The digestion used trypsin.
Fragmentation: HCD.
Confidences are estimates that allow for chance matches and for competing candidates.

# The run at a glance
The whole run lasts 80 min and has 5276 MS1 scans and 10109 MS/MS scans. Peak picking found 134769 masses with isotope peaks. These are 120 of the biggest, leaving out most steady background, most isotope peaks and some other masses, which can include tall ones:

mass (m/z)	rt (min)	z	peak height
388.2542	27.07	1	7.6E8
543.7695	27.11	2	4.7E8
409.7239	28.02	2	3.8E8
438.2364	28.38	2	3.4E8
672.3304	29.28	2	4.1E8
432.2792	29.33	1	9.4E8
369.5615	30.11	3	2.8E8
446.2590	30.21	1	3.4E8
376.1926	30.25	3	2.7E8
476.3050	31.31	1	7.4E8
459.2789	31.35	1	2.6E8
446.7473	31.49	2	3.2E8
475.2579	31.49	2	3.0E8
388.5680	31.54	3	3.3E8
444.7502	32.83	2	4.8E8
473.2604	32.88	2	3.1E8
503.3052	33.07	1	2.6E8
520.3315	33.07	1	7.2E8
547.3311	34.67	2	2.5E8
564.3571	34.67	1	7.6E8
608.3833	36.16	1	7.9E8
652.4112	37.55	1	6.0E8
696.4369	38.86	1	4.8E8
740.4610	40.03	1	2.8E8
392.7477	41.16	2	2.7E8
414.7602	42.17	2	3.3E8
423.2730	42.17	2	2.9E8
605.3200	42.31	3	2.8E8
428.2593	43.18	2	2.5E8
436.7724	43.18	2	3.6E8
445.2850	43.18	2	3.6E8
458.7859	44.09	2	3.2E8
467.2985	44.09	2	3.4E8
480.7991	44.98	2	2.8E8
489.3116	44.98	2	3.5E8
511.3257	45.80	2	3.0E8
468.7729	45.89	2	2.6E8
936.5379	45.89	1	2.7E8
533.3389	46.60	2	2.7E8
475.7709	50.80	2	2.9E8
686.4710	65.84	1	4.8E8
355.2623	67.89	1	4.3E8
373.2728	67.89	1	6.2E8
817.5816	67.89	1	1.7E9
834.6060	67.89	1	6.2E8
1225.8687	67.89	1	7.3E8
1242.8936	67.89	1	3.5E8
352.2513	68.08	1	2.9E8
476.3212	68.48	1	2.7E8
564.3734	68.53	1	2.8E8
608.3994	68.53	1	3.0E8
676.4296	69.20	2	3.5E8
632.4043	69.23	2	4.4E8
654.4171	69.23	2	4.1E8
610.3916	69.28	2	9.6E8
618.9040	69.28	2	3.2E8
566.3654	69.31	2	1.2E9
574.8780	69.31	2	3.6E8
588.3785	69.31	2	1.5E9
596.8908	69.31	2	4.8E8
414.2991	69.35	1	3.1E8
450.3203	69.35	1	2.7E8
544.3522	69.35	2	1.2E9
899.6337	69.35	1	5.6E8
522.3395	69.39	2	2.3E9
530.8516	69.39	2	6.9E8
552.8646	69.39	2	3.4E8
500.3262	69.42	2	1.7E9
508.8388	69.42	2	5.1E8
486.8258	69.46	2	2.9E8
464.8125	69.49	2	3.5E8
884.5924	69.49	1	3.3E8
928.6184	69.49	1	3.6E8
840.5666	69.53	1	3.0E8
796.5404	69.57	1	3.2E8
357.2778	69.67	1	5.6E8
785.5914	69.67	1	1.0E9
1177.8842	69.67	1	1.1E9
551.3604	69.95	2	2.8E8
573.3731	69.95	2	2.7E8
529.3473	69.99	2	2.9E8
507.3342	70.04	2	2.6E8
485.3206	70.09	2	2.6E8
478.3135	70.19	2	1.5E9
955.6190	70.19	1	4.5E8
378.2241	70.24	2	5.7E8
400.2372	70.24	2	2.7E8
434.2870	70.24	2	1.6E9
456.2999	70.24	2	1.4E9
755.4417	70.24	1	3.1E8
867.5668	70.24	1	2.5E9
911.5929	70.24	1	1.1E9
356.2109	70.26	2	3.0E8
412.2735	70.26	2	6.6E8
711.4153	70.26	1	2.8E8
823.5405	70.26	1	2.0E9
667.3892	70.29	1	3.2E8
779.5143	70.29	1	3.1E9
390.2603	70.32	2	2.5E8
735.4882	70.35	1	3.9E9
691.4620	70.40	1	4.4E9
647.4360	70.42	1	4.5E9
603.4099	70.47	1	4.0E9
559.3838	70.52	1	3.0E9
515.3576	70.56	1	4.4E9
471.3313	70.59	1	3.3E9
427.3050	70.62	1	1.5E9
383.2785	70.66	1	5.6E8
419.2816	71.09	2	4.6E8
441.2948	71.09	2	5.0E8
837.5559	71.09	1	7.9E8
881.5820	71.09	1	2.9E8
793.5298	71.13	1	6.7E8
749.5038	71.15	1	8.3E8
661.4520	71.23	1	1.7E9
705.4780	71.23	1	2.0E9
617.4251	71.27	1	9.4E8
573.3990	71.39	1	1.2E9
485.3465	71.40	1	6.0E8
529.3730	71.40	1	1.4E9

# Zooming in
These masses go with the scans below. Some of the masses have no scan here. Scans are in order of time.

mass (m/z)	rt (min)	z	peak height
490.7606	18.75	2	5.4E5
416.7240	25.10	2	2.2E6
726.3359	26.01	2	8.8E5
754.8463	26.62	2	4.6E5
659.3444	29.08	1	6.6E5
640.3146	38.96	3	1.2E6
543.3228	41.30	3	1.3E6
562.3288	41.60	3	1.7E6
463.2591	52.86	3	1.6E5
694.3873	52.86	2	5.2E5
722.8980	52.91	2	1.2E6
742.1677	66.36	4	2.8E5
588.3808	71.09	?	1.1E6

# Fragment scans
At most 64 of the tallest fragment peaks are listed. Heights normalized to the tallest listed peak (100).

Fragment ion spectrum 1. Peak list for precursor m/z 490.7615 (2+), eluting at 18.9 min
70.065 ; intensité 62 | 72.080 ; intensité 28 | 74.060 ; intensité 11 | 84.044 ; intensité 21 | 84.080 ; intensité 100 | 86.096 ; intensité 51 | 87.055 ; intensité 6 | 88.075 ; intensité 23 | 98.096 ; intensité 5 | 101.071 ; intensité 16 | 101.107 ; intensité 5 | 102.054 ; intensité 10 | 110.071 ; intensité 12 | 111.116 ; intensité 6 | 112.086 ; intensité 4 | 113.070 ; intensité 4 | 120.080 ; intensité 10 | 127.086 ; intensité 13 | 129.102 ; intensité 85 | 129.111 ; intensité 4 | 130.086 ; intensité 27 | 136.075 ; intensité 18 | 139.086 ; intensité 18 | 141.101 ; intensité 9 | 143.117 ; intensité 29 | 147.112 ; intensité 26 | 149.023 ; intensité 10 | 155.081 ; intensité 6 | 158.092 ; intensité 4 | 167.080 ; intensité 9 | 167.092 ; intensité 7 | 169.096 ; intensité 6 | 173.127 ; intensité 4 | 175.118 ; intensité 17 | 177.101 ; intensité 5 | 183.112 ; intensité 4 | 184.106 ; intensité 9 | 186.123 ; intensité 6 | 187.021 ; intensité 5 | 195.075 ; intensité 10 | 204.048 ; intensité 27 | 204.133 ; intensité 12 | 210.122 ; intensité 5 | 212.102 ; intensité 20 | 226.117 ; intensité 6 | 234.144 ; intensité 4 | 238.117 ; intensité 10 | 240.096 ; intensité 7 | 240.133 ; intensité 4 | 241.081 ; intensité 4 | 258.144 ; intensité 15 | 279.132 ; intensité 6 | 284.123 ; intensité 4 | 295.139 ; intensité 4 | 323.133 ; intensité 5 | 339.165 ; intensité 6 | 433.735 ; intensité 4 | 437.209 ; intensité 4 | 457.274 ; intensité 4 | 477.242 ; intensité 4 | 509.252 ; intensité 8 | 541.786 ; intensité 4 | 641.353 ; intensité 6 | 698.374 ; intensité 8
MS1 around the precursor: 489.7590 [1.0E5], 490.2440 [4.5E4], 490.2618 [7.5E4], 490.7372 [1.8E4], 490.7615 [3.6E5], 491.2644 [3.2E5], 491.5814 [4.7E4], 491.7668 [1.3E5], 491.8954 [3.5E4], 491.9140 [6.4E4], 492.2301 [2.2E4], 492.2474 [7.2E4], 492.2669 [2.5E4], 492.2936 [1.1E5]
Proposed sequence: [+57.0215]-GPAGPSGPVGK
Match confidence: 85%
Fragment assignments: imm K-NH3 84.080 | y1-H2O+ 129.102 | imm P 70.065 | imm V 72.080 | y1-NH3+ 130.086 | y1+ 147.112 | b2+ 212.102 | y2+ 204.133 | a2+ 184.106 | y8+ 698.374 | a1+ 87.055 | y7+ 641.353 | int PSGP 339.165 | int PAG 226.117 | y2-H2O+ 186.123 | imm K 101.107 | y10++ 433.735 | y5+ 457.274 | b5+ 437.209

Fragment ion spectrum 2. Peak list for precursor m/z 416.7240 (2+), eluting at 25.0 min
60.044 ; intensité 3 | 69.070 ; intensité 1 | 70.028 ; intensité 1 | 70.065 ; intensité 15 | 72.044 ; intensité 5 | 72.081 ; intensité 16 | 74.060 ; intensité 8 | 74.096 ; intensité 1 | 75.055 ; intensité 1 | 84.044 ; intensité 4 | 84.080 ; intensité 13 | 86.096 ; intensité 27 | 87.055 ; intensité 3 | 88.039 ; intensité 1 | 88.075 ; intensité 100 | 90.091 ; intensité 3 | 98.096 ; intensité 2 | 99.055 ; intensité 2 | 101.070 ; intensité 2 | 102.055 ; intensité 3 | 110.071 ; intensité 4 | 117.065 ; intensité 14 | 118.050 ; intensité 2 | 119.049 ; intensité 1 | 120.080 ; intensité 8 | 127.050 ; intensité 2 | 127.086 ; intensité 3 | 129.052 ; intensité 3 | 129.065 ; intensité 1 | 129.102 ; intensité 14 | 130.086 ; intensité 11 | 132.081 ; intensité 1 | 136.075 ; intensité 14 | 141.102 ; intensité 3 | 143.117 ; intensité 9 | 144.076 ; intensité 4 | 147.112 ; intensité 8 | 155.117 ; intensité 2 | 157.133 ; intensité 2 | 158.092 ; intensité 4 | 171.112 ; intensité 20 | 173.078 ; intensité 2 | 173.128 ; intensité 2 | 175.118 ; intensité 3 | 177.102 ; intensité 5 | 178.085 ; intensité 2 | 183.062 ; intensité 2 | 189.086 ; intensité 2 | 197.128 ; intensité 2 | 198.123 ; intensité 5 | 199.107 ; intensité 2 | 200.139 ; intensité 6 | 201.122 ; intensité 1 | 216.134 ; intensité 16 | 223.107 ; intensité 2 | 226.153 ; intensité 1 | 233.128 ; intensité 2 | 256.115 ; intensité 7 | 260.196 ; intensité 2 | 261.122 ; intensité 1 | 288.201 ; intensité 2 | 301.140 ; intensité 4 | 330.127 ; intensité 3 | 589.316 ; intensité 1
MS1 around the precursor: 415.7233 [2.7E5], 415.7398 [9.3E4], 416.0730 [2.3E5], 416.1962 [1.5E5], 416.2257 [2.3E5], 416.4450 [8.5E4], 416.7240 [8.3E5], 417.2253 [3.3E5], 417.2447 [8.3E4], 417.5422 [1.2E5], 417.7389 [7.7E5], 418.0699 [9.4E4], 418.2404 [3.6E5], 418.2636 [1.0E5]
Proposed sequence: [+57.0215]-SVDDVIK
Match confidence: 30%
Fragment assignments: imm L/I 86.096 | imm V 72.081 | a2+ 216.134 | a1+ 117.065 | y1-H2O+ 129.102 | imm K-NH3 84.080 | y1-NH3+ 130.086 | y1+ 147.112 | imm S 60.044 | y2+ 260.196 | y5+ 589.316 | imm D 88.039

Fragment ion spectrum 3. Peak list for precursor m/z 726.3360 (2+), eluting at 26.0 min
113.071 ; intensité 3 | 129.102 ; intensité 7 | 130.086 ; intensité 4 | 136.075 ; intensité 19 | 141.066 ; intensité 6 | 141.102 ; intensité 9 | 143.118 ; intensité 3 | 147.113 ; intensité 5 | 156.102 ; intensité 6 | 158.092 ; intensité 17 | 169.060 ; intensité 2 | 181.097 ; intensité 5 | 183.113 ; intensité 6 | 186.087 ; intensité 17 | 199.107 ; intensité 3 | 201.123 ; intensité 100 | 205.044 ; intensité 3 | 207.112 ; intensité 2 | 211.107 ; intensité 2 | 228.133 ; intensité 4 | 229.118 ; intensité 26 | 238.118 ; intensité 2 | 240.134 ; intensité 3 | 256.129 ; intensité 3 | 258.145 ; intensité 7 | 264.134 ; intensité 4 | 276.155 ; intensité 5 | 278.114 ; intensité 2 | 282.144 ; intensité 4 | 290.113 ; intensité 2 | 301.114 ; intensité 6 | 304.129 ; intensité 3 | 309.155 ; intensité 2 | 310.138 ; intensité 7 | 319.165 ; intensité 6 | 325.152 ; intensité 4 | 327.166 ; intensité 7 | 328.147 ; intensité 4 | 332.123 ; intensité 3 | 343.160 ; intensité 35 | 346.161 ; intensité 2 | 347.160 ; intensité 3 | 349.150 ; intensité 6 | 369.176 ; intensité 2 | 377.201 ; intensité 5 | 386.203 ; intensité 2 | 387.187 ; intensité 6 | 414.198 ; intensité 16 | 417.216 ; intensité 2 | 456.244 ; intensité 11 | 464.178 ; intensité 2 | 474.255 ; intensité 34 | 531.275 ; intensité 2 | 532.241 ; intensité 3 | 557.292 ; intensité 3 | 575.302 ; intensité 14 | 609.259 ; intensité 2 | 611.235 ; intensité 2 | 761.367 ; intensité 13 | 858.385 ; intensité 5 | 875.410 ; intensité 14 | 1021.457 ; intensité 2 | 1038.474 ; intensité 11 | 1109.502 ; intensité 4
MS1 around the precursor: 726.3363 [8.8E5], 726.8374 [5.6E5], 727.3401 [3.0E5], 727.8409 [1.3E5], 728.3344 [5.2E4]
Proposed sequence: DINAYNGETPTEK
Match confidence: 99%
Fragment assignments: a2+ 201.123 | b3+ 343.160 | y4+ 474.255 | b2+ 229.118 | imm Y 136.075 | int NA 186.087 | int NA-CO 158.092 | b4+ 414.198 | y5+ 575.302 | y8+ 875.410 | y7+ 761.367 | y9+ 1038.474 | y4-H2O+ 456.244 | y1-H2O+ 129.102 | y2-H2O+ 258.145 | int ETP-H2O 310.138 | int NGE 301.114 | int NAY 349.150 | y2+ 276.155 | y1+ 147.113 | y3+ 377.201 | y8-NH3+ 858.385 | int TP-H2O 181.097 | y1-NH3+ 130.086 | int IN 228.133 | int ETP 328.147 | b3-H2O+ 325.152 | y10+ 1109.502 | int TP 199.107 | y5-H2O+ 557.292 | int YN 278.114 | int YNGE 464.178 | b2-H2O+ 211.107 | a4+ 386.203

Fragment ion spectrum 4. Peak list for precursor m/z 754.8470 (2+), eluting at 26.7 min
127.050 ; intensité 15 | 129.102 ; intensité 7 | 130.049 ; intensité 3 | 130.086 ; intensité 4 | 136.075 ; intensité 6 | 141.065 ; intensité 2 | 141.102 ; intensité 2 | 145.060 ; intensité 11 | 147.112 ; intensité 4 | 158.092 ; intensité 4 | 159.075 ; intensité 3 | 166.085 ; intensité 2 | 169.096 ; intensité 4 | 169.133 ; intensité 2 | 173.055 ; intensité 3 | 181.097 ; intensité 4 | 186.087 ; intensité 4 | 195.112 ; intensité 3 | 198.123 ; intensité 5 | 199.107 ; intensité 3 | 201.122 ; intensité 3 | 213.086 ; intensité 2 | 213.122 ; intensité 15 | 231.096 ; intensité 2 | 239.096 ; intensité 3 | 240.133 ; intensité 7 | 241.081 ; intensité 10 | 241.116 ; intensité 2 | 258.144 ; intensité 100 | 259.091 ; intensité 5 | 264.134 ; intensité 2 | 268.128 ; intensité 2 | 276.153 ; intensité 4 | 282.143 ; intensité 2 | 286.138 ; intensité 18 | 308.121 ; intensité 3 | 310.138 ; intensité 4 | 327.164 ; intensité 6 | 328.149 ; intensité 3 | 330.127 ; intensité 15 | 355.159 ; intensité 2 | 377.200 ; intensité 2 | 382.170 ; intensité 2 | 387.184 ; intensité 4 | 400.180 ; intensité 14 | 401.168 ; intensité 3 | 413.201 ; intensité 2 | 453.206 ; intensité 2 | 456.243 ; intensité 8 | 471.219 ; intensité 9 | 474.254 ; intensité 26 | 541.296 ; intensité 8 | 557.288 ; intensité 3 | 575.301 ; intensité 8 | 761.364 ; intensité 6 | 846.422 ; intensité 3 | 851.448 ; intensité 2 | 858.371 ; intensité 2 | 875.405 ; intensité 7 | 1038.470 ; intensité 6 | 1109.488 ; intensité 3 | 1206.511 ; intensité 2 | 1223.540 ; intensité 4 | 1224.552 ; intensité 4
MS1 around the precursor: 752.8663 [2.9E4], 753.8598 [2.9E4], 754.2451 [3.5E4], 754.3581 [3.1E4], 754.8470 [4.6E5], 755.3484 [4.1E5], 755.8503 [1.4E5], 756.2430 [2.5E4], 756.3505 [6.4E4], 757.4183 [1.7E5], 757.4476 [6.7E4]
Relative to scan 3, the neutral mass is about 57.02 Da heavier. Recurring here: that scan's y1+, y2+, y3+, y4+, y5+, y7+, y8+ and y9+. Moved by the same mass: that scan's b2+ to 286.138, b3+ to 400.180, b4+ to 471.219.
Proposed sequence: [+57.0215]-DINAYNGETPTEK
Match confidence: 85%
Fragment assignments: a2+ 258.144 | y4+ 474.254 | b2+ 286.138 | b3+ 400.180 | a1+ 145.060 | b4+ 471.219 | y5+ 575.301 | y4-H2O+ 456.243 | y1-H2O+ 129.102 | y8+ 875.405 | imm Y 136.075 | y7+ 761.364 | y9+ 1038.470 | y11+ isotope 1224.552 | int TP-H2O 181.097 | y11+ 1223.540 | y2+ 276.153 | y1+ 147.112 | y1-NH3+ 130.086 | int NA-CO 158.092 | int ETP-H2O 310.138 | int NA 186.087 | y5-H2O+ 557.288 | b1+ 173.055 | int ETP 328.149 | int TP 199.107 | y3+ 377.200 | b2-H2O+ 268.128 | b3-H2O+ 382.170 | b4-H2O+ 453.206 | int ET 231.096 | y11-NH3+ 1206.511 | int ET-H2O 213.086

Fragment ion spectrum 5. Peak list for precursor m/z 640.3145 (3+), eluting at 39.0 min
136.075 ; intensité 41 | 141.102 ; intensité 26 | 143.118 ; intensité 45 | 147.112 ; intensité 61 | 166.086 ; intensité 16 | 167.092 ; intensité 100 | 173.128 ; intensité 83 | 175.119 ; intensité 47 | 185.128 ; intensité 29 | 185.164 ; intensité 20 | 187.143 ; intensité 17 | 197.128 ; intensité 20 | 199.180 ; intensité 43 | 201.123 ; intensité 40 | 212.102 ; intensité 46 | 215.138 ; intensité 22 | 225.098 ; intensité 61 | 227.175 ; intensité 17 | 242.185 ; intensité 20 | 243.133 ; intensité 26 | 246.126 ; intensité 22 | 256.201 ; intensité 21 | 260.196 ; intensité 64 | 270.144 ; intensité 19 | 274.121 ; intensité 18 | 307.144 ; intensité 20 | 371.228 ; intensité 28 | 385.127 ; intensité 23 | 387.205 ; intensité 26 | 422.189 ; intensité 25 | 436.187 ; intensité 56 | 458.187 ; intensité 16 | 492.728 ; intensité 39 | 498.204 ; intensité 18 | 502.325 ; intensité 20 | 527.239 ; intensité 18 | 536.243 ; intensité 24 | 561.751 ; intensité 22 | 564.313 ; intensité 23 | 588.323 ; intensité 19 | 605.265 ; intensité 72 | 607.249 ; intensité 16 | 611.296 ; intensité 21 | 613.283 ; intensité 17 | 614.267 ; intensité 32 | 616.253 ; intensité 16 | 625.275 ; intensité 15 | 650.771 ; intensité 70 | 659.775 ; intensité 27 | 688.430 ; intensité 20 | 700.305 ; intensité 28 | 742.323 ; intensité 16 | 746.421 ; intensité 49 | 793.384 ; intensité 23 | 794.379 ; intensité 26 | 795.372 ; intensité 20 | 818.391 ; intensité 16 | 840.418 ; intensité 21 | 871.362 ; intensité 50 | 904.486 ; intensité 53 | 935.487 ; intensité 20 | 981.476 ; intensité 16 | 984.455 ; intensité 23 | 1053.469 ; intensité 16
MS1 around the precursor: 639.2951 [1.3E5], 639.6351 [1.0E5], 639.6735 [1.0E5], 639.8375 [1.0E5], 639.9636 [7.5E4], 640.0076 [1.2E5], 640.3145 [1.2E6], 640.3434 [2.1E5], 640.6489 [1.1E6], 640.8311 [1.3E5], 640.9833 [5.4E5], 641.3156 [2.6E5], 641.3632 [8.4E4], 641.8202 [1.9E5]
Proposed sequence: [+57.0215]-HFRDEELSC[+57.0215]SVLELK
Match confidence: 35%
Not ruled out: H[+57.0215]FRDEELSC[+57.0215]SVLELK - 30%
The site of the modification is ambiguous.
Fragment assignments (first sequence): a1+ 167.092 | b10-H2O++ 650.771 | y2+ 260.196 | y1+ 147.112 | b6++ 436.187 | b6+ 871.362 | b7++ 492.728 | b11-H2O++ 700.305 | y3-H2O+ 371.228 | b10++ 659.775 | b8++ 536.243 | b7+ 984.455 | b4++ 307.144 | y2-H2O+ 242.185 | y4+ 502.325 | y8+ 935.487 | b8-H2O++ 527.239 | b4+ 613.283 | b9++ 616.253 | b5+ 742.323 | b9-H2O++ 607.249 | b8-H2O+ 1053.469

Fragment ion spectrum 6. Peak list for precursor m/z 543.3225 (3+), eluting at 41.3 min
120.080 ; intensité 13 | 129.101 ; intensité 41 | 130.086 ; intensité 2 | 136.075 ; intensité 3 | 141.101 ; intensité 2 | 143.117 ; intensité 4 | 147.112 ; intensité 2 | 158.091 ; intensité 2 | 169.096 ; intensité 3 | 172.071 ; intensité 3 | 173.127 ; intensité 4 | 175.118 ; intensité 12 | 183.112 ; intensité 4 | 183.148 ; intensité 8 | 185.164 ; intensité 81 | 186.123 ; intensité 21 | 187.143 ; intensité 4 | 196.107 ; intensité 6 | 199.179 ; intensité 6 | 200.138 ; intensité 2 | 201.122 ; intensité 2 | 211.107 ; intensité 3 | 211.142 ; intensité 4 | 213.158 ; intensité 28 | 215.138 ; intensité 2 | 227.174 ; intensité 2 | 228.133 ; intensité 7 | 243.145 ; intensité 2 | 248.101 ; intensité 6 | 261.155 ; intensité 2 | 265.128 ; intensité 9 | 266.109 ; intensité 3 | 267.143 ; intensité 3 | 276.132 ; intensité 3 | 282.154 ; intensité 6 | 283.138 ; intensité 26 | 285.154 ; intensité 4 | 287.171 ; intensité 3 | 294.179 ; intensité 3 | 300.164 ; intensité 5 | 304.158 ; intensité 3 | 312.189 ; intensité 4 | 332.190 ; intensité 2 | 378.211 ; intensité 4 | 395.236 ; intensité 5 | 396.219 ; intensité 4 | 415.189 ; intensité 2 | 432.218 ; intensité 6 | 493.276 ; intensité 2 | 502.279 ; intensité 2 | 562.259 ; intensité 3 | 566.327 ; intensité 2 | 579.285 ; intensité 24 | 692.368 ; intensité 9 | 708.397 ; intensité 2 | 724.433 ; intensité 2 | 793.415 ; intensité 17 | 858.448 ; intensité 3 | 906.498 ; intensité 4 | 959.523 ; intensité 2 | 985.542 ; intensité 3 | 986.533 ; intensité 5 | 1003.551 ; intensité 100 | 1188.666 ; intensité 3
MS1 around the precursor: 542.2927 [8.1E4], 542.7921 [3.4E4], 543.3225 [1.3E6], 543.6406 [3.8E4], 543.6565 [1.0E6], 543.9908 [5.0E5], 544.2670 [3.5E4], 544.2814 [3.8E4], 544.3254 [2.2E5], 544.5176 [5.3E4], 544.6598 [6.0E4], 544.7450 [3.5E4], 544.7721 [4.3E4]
Proposed sequence: LVINGKPITIFQER
Match confidence: 99%
Fragment assignments: y8+ 1003.551 | a2+ 185.164 | b2+ 213.158 | y4+ 579.285 | int GK 186.123 | y6+ 793.415 | imm F 120.080 | y1+ 175.118 | y5+ 692.368 | int PI-CO 183.148 | int IN 228.133 | y3+ 432.218 | y8-NH3+ 986.533 | int NGK 300.164 | y7+ 906.498 | int PIT 312.189 | int ING 285.154 | int PI 211.142 | int IT-CO 187.143 | int NG 172.071 | int PIT-H2O 294.179 | y8-H2O+ 985.542 | int FQ 276.132 | y2+ 304.158 | y10+ 1188.666 | y4-NH3+ 562.259 | int IN-CO 200.138 | y3-NH3+ 415.189 | y1-NH3+ 158.091 | y8++ 502.279 | y9++ 566.327 | int IT 215.138 | y8-H2O++ 493.276 | y12++ 708.397

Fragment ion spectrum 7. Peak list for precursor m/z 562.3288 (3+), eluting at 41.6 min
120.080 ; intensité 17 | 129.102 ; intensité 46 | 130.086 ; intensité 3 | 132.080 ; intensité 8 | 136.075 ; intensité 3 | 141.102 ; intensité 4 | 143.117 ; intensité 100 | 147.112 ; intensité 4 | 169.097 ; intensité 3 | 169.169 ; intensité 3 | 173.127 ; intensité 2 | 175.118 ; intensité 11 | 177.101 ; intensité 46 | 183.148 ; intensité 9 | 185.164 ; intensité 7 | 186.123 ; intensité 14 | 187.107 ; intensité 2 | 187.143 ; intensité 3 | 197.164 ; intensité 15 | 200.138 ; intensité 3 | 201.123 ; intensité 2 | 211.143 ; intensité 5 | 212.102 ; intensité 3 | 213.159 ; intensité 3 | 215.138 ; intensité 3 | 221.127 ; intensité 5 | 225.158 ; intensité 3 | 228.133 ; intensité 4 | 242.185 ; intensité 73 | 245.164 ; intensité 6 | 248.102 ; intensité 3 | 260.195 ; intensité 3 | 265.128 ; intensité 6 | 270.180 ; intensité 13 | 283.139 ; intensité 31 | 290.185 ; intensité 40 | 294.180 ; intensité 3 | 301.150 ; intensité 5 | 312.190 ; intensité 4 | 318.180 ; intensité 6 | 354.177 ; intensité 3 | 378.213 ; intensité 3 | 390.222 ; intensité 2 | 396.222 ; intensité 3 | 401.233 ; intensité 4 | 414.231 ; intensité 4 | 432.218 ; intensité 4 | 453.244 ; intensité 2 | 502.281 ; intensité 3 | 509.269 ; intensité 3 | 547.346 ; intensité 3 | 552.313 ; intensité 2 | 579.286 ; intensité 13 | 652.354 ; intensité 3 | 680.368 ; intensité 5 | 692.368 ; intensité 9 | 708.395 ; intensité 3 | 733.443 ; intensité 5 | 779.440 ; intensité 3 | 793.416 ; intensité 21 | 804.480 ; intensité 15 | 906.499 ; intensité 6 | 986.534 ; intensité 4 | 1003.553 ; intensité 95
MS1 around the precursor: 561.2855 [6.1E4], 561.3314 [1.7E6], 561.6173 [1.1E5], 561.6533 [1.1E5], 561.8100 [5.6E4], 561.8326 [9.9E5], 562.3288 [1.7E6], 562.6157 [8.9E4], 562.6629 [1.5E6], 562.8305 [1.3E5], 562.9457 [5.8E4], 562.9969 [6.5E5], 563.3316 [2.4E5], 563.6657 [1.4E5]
Compared with scan 6, this peptide measures about 57.02 Da heavier. Shared peaks include scan 6's y3+, y4+, y5+, y6+, y7+, y8+, y8++ and y12++. Shifted by that mass: scan 6's b2+ to 270.180.
Proposed sequence: [+57.0215]-LVINGKPITIFQER
Match confidence: 75%
Fragment assignments: a1+ 143.117 | y8+ 1003.553 | a2+ 242.185 | y6+ 793.416 | imm F 120.080 | int GK 186.123 | y4+ 579.286 | b2+ 270.180 | y1+ 175.118 | int PI-CO 183.148 | y5+ 692.368 | int VI-CO 185.164 | y7+ 906.499 | int PI 211.143 | int IN 228.133 | y8-NH3+ 986.534 | y3+ 432.218 | int PIT 312.190 | int IN-CO 200.138 | y8++ 502.281 | int PIT-H2O 294.180 | int IT 215.138 | int IT-CO 187.143 | int VI 213.159 | y12++ 708.395

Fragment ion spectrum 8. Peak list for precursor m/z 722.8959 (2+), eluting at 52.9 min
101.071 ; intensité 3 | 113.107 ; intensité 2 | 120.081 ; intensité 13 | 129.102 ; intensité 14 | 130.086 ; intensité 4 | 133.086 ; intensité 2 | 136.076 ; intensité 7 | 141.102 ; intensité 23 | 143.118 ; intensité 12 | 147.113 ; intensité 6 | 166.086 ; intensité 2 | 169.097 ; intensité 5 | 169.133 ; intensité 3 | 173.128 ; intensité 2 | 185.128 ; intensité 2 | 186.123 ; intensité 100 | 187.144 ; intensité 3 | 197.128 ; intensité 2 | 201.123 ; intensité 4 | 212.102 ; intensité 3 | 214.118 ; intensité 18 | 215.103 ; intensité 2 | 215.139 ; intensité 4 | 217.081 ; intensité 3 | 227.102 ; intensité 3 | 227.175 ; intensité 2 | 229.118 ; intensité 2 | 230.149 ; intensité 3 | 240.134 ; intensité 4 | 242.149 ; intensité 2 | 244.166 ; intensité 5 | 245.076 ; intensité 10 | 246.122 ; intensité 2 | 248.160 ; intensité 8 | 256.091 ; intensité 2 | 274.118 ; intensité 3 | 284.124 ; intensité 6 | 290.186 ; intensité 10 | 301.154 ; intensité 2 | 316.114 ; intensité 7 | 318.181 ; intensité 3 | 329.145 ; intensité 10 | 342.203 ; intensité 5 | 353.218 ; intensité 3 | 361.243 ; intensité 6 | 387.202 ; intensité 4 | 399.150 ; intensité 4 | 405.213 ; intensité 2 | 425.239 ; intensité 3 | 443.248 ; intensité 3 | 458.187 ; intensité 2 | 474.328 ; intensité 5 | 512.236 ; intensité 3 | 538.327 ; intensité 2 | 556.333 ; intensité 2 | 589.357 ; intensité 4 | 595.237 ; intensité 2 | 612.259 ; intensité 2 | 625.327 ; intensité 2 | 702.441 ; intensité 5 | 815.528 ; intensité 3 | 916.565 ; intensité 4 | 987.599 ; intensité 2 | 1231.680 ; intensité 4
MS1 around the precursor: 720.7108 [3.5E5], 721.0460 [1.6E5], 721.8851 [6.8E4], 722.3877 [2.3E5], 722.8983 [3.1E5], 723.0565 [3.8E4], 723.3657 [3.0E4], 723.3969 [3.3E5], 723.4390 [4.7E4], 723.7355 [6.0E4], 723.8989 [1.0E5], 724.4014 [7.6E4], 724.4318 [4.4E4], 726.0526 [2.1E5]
Proposed sequence: [+57.0215]-GVDEATIIDILTK
Match confidence: 70%
Fragment assignments: a2+ 186.123 | b2+ 214.118 | y1-H2O+ 129.102 | int DE 245.076 | b3+ 329.145 | y2+ 248.160 | int DEA 316.114 | y1+ 147.113 | y3+ 361.243 | y4+ 474.328 | y6+ 702.441 | int IID 342.203 | y5+ 589.357 | int TI 215.139 | y11+ 1231.680 | y8+ 916.565 | y1-NH3+ 130.086 | int ID-CO 201.123 | int TIID 443.248 | y2-H2O+ 230.149 | int DE-CO 217.081 | y7+ 815.528 | int TI-CO 187.144 | a3+ 301.154 | int TI-H2O 197.128 | b4+ 458.187 | y9+ 987.599 | b6-H2O+ 612.259 | int ID 229.118 | int II 227.175 | int VD 215.103

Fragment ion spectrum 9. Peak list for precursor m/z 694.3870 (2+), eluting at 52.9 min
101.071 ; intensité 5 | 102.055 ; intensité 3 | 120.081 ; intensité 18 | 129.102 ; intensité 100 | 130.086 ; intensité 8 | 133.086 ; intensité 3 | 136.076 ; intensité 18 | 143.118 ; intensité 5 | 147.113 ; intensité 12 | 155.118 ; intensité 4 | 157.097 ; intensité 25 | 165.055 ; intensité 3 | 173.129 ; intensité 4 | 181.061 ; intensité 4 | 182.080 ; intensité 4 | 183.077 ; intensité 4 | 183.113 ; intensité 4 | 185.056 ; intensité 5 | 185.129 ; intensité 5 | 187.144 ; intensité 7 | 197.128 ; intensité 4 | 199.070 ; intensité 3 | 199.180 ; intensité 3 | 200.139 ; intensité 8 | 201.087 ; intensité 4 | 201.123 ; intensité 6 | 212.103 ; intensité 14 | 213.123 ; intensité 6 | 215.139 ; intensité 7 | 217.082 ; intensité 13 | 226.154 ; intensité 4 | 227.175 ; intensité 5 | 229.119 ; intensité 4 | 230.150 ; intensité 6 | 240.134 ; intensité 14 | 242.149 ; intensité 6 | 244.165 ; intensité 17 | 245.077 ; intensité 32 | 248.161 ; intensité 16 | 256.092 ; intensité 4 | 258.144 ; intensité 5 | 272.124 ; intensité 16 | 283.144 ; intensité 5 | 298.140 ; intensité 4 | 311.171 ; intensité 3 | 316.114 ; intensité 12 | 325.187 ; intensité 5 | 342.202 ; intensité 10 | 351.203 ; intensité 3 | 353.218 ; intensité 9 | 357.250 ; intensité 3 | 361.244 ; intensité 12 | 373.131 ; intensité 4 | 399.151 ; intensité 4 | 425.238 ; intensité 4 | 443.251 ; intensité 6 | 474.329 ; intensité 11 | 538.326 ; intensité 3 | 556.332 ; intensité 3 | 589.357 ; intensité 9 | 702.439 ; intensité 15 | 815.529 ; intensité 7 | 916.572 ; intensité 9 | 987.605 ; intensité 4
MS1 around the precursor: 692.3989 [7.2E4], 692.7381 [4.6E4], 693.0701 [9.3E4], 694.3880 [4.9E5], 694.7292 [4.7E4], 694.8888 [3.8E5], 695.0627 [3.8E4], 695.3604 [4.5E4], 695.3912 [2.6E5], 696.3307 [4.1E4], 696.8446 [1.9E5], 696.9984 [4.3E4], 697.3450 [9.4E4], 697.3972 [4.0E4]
Proposed sequence: GVDEATIIDILTK
Match confidence: 99%
Fragment assignments: a2+ 129.102 | int DE 245.077 | b2+ 157.097 | y2+ 248.161 | b3+ 272.124 | y6+ 702.439 | int DE-CO 217.082 | int DEA 316.114 | y3+ 361.244 | y1+ 147.113 | y4+ 474.329 | int IID 342.202 | y8+ 916.572 | y5+ 589.357 | y1-NH3+ 130.086 | int TI 215.139 | int TI-CO 187.144 | y7+ 815.529 | y2-H2O+ 230.150 | int ID-CO 201.123 | int TIID 443.251 | int II 227.175 | y9+ 987.605 | int ID 229.119 | int EA 201.087 | int TI-H2O 197.128 | int EA-H2O 183.077 | int II-CO 199.180 | imm E 102.055

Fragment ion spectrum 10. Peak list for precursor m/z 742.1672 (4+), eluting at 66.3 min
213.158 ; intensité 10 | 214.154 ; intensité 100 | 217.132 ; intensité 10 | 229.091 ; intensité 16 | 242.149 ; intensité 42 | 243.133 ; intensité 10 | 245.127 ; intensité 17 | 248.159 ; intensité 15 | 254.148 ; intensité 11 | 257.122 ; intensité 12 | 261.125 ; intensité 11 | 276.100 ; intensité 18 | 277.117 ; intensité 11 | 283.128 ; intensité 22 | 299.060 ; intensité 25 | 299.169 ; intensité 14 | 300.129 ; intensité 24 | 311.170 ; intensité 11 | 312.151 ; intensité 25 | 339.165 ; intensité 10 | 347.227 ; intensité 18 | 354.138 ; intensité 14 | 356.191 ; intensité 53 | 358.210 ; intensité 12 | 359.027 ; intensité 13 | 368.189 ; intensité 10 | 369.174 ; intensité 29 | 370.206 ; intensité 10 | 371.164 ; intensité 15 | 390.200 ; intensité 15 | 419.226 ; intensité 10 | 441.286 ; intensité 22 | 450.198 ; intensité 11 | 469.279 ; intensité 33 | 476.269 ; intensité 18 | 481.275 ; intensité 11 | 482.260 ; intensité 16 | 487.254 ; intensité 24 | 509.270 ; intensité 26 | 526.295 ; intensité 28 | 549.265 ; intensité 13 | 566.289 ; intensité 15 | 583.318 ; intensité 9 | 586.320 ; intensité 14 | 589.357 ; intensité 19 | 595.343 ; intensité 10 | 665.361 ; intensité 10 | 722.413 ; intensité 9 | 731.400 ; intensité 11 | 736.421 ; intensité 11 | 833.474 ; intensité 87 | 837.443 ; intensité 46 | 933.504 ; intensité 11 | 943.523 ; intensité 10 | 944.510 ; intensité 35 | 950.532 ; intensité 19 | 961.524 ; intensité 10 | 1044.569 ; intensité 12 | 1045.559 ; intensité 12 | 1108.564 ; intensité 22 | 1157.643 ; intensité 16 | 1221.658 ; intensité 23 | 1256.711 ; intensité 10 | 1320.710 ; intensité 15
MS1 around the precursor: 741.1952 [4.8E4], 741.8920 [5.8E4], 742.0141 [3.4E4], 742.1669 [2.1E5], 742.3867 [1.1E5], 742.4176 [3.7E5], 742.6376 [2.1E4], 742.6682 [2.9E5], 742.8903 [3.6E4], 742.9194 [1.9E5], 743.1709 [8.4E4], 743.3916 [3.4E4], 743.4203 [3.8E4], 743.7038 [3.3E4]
Proposed sequence: [+57.0215]-ALGGIGPVDLLVNNAALVIM[+15.9949]QPFLEVTK
Match confidence: 75%
Fragment assignments: a2+ 214.154 | y7+ 833.474 | b4+ 356.191 | b9+ 837.443 | b2+ 242.149 | y8-NH3+ 944.510 | b5+ 469.279 | int GPVD 369.174 | b6+ 526.295 | int PVD 312.151 | int PFLE 487.254 | int NNA 300.129 | y10+ 1221.658 | y9+ 1108.564 | b10+ 950.532 | y5+ 589.357 | y4+ 476.269 | int M[+15.9949]Q 276.100 | y3+ 347.227 | int PF 245.127 | y10-CH4SO+ 1157.643 | int NN 229.091 | y11+ 1320.710 | y2+ 248.159 | int NNAA 371.164 | int FLE 390.200 | b3+ 299.169 | int PFLEV 586.320 | int NAA 257.122 | y9-CH4SO+ 1044.569 | int PFL 358.210 | y8++ 481.275 | y6+ 736.421 | int GPV 254.148 | int IM[+15.9949] 261.125 | int LV 213.158 | int PF-CO 217.132 | y8-H2O+ 943.523 | int NAAL 370.206 | y8+ 961.524 | y11-CH4SO+ 1256.711 | int LE 243.133 | b8+ 722.413

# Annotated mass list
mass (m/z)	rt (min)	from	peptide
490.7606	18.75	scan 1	[+57.0215]-GPAGPSGPVGK
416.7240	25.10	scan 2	[+57.0215]-SVDDVIK (only a guess)
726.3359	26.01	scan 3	DINAYNGETPTEK
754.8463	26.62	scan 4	[+57.0215]-DINAYNGETPTEK
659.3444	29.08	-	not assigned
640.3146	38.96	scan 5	[+57.0215]-HFRDEELSC[+57.0215]SVLELK (only a guess)
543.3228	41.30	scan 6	LVINGKPITIFQER
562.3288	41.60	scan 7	[+57.0215]-LVINGKPITIFQER (uncertain)
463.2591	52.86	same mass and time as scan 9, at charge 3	GVDEATIIDILTK
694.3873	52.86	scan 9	GVDEATIIDILTK
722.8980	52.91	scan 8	[+57.0215]-GVDEATIIDILTK (uncertain)
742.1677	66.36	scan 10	[+57.0215]-ALGGIGPVDLLVNNAALVIM[+15.9949]QPFLEVTK (uncertain)
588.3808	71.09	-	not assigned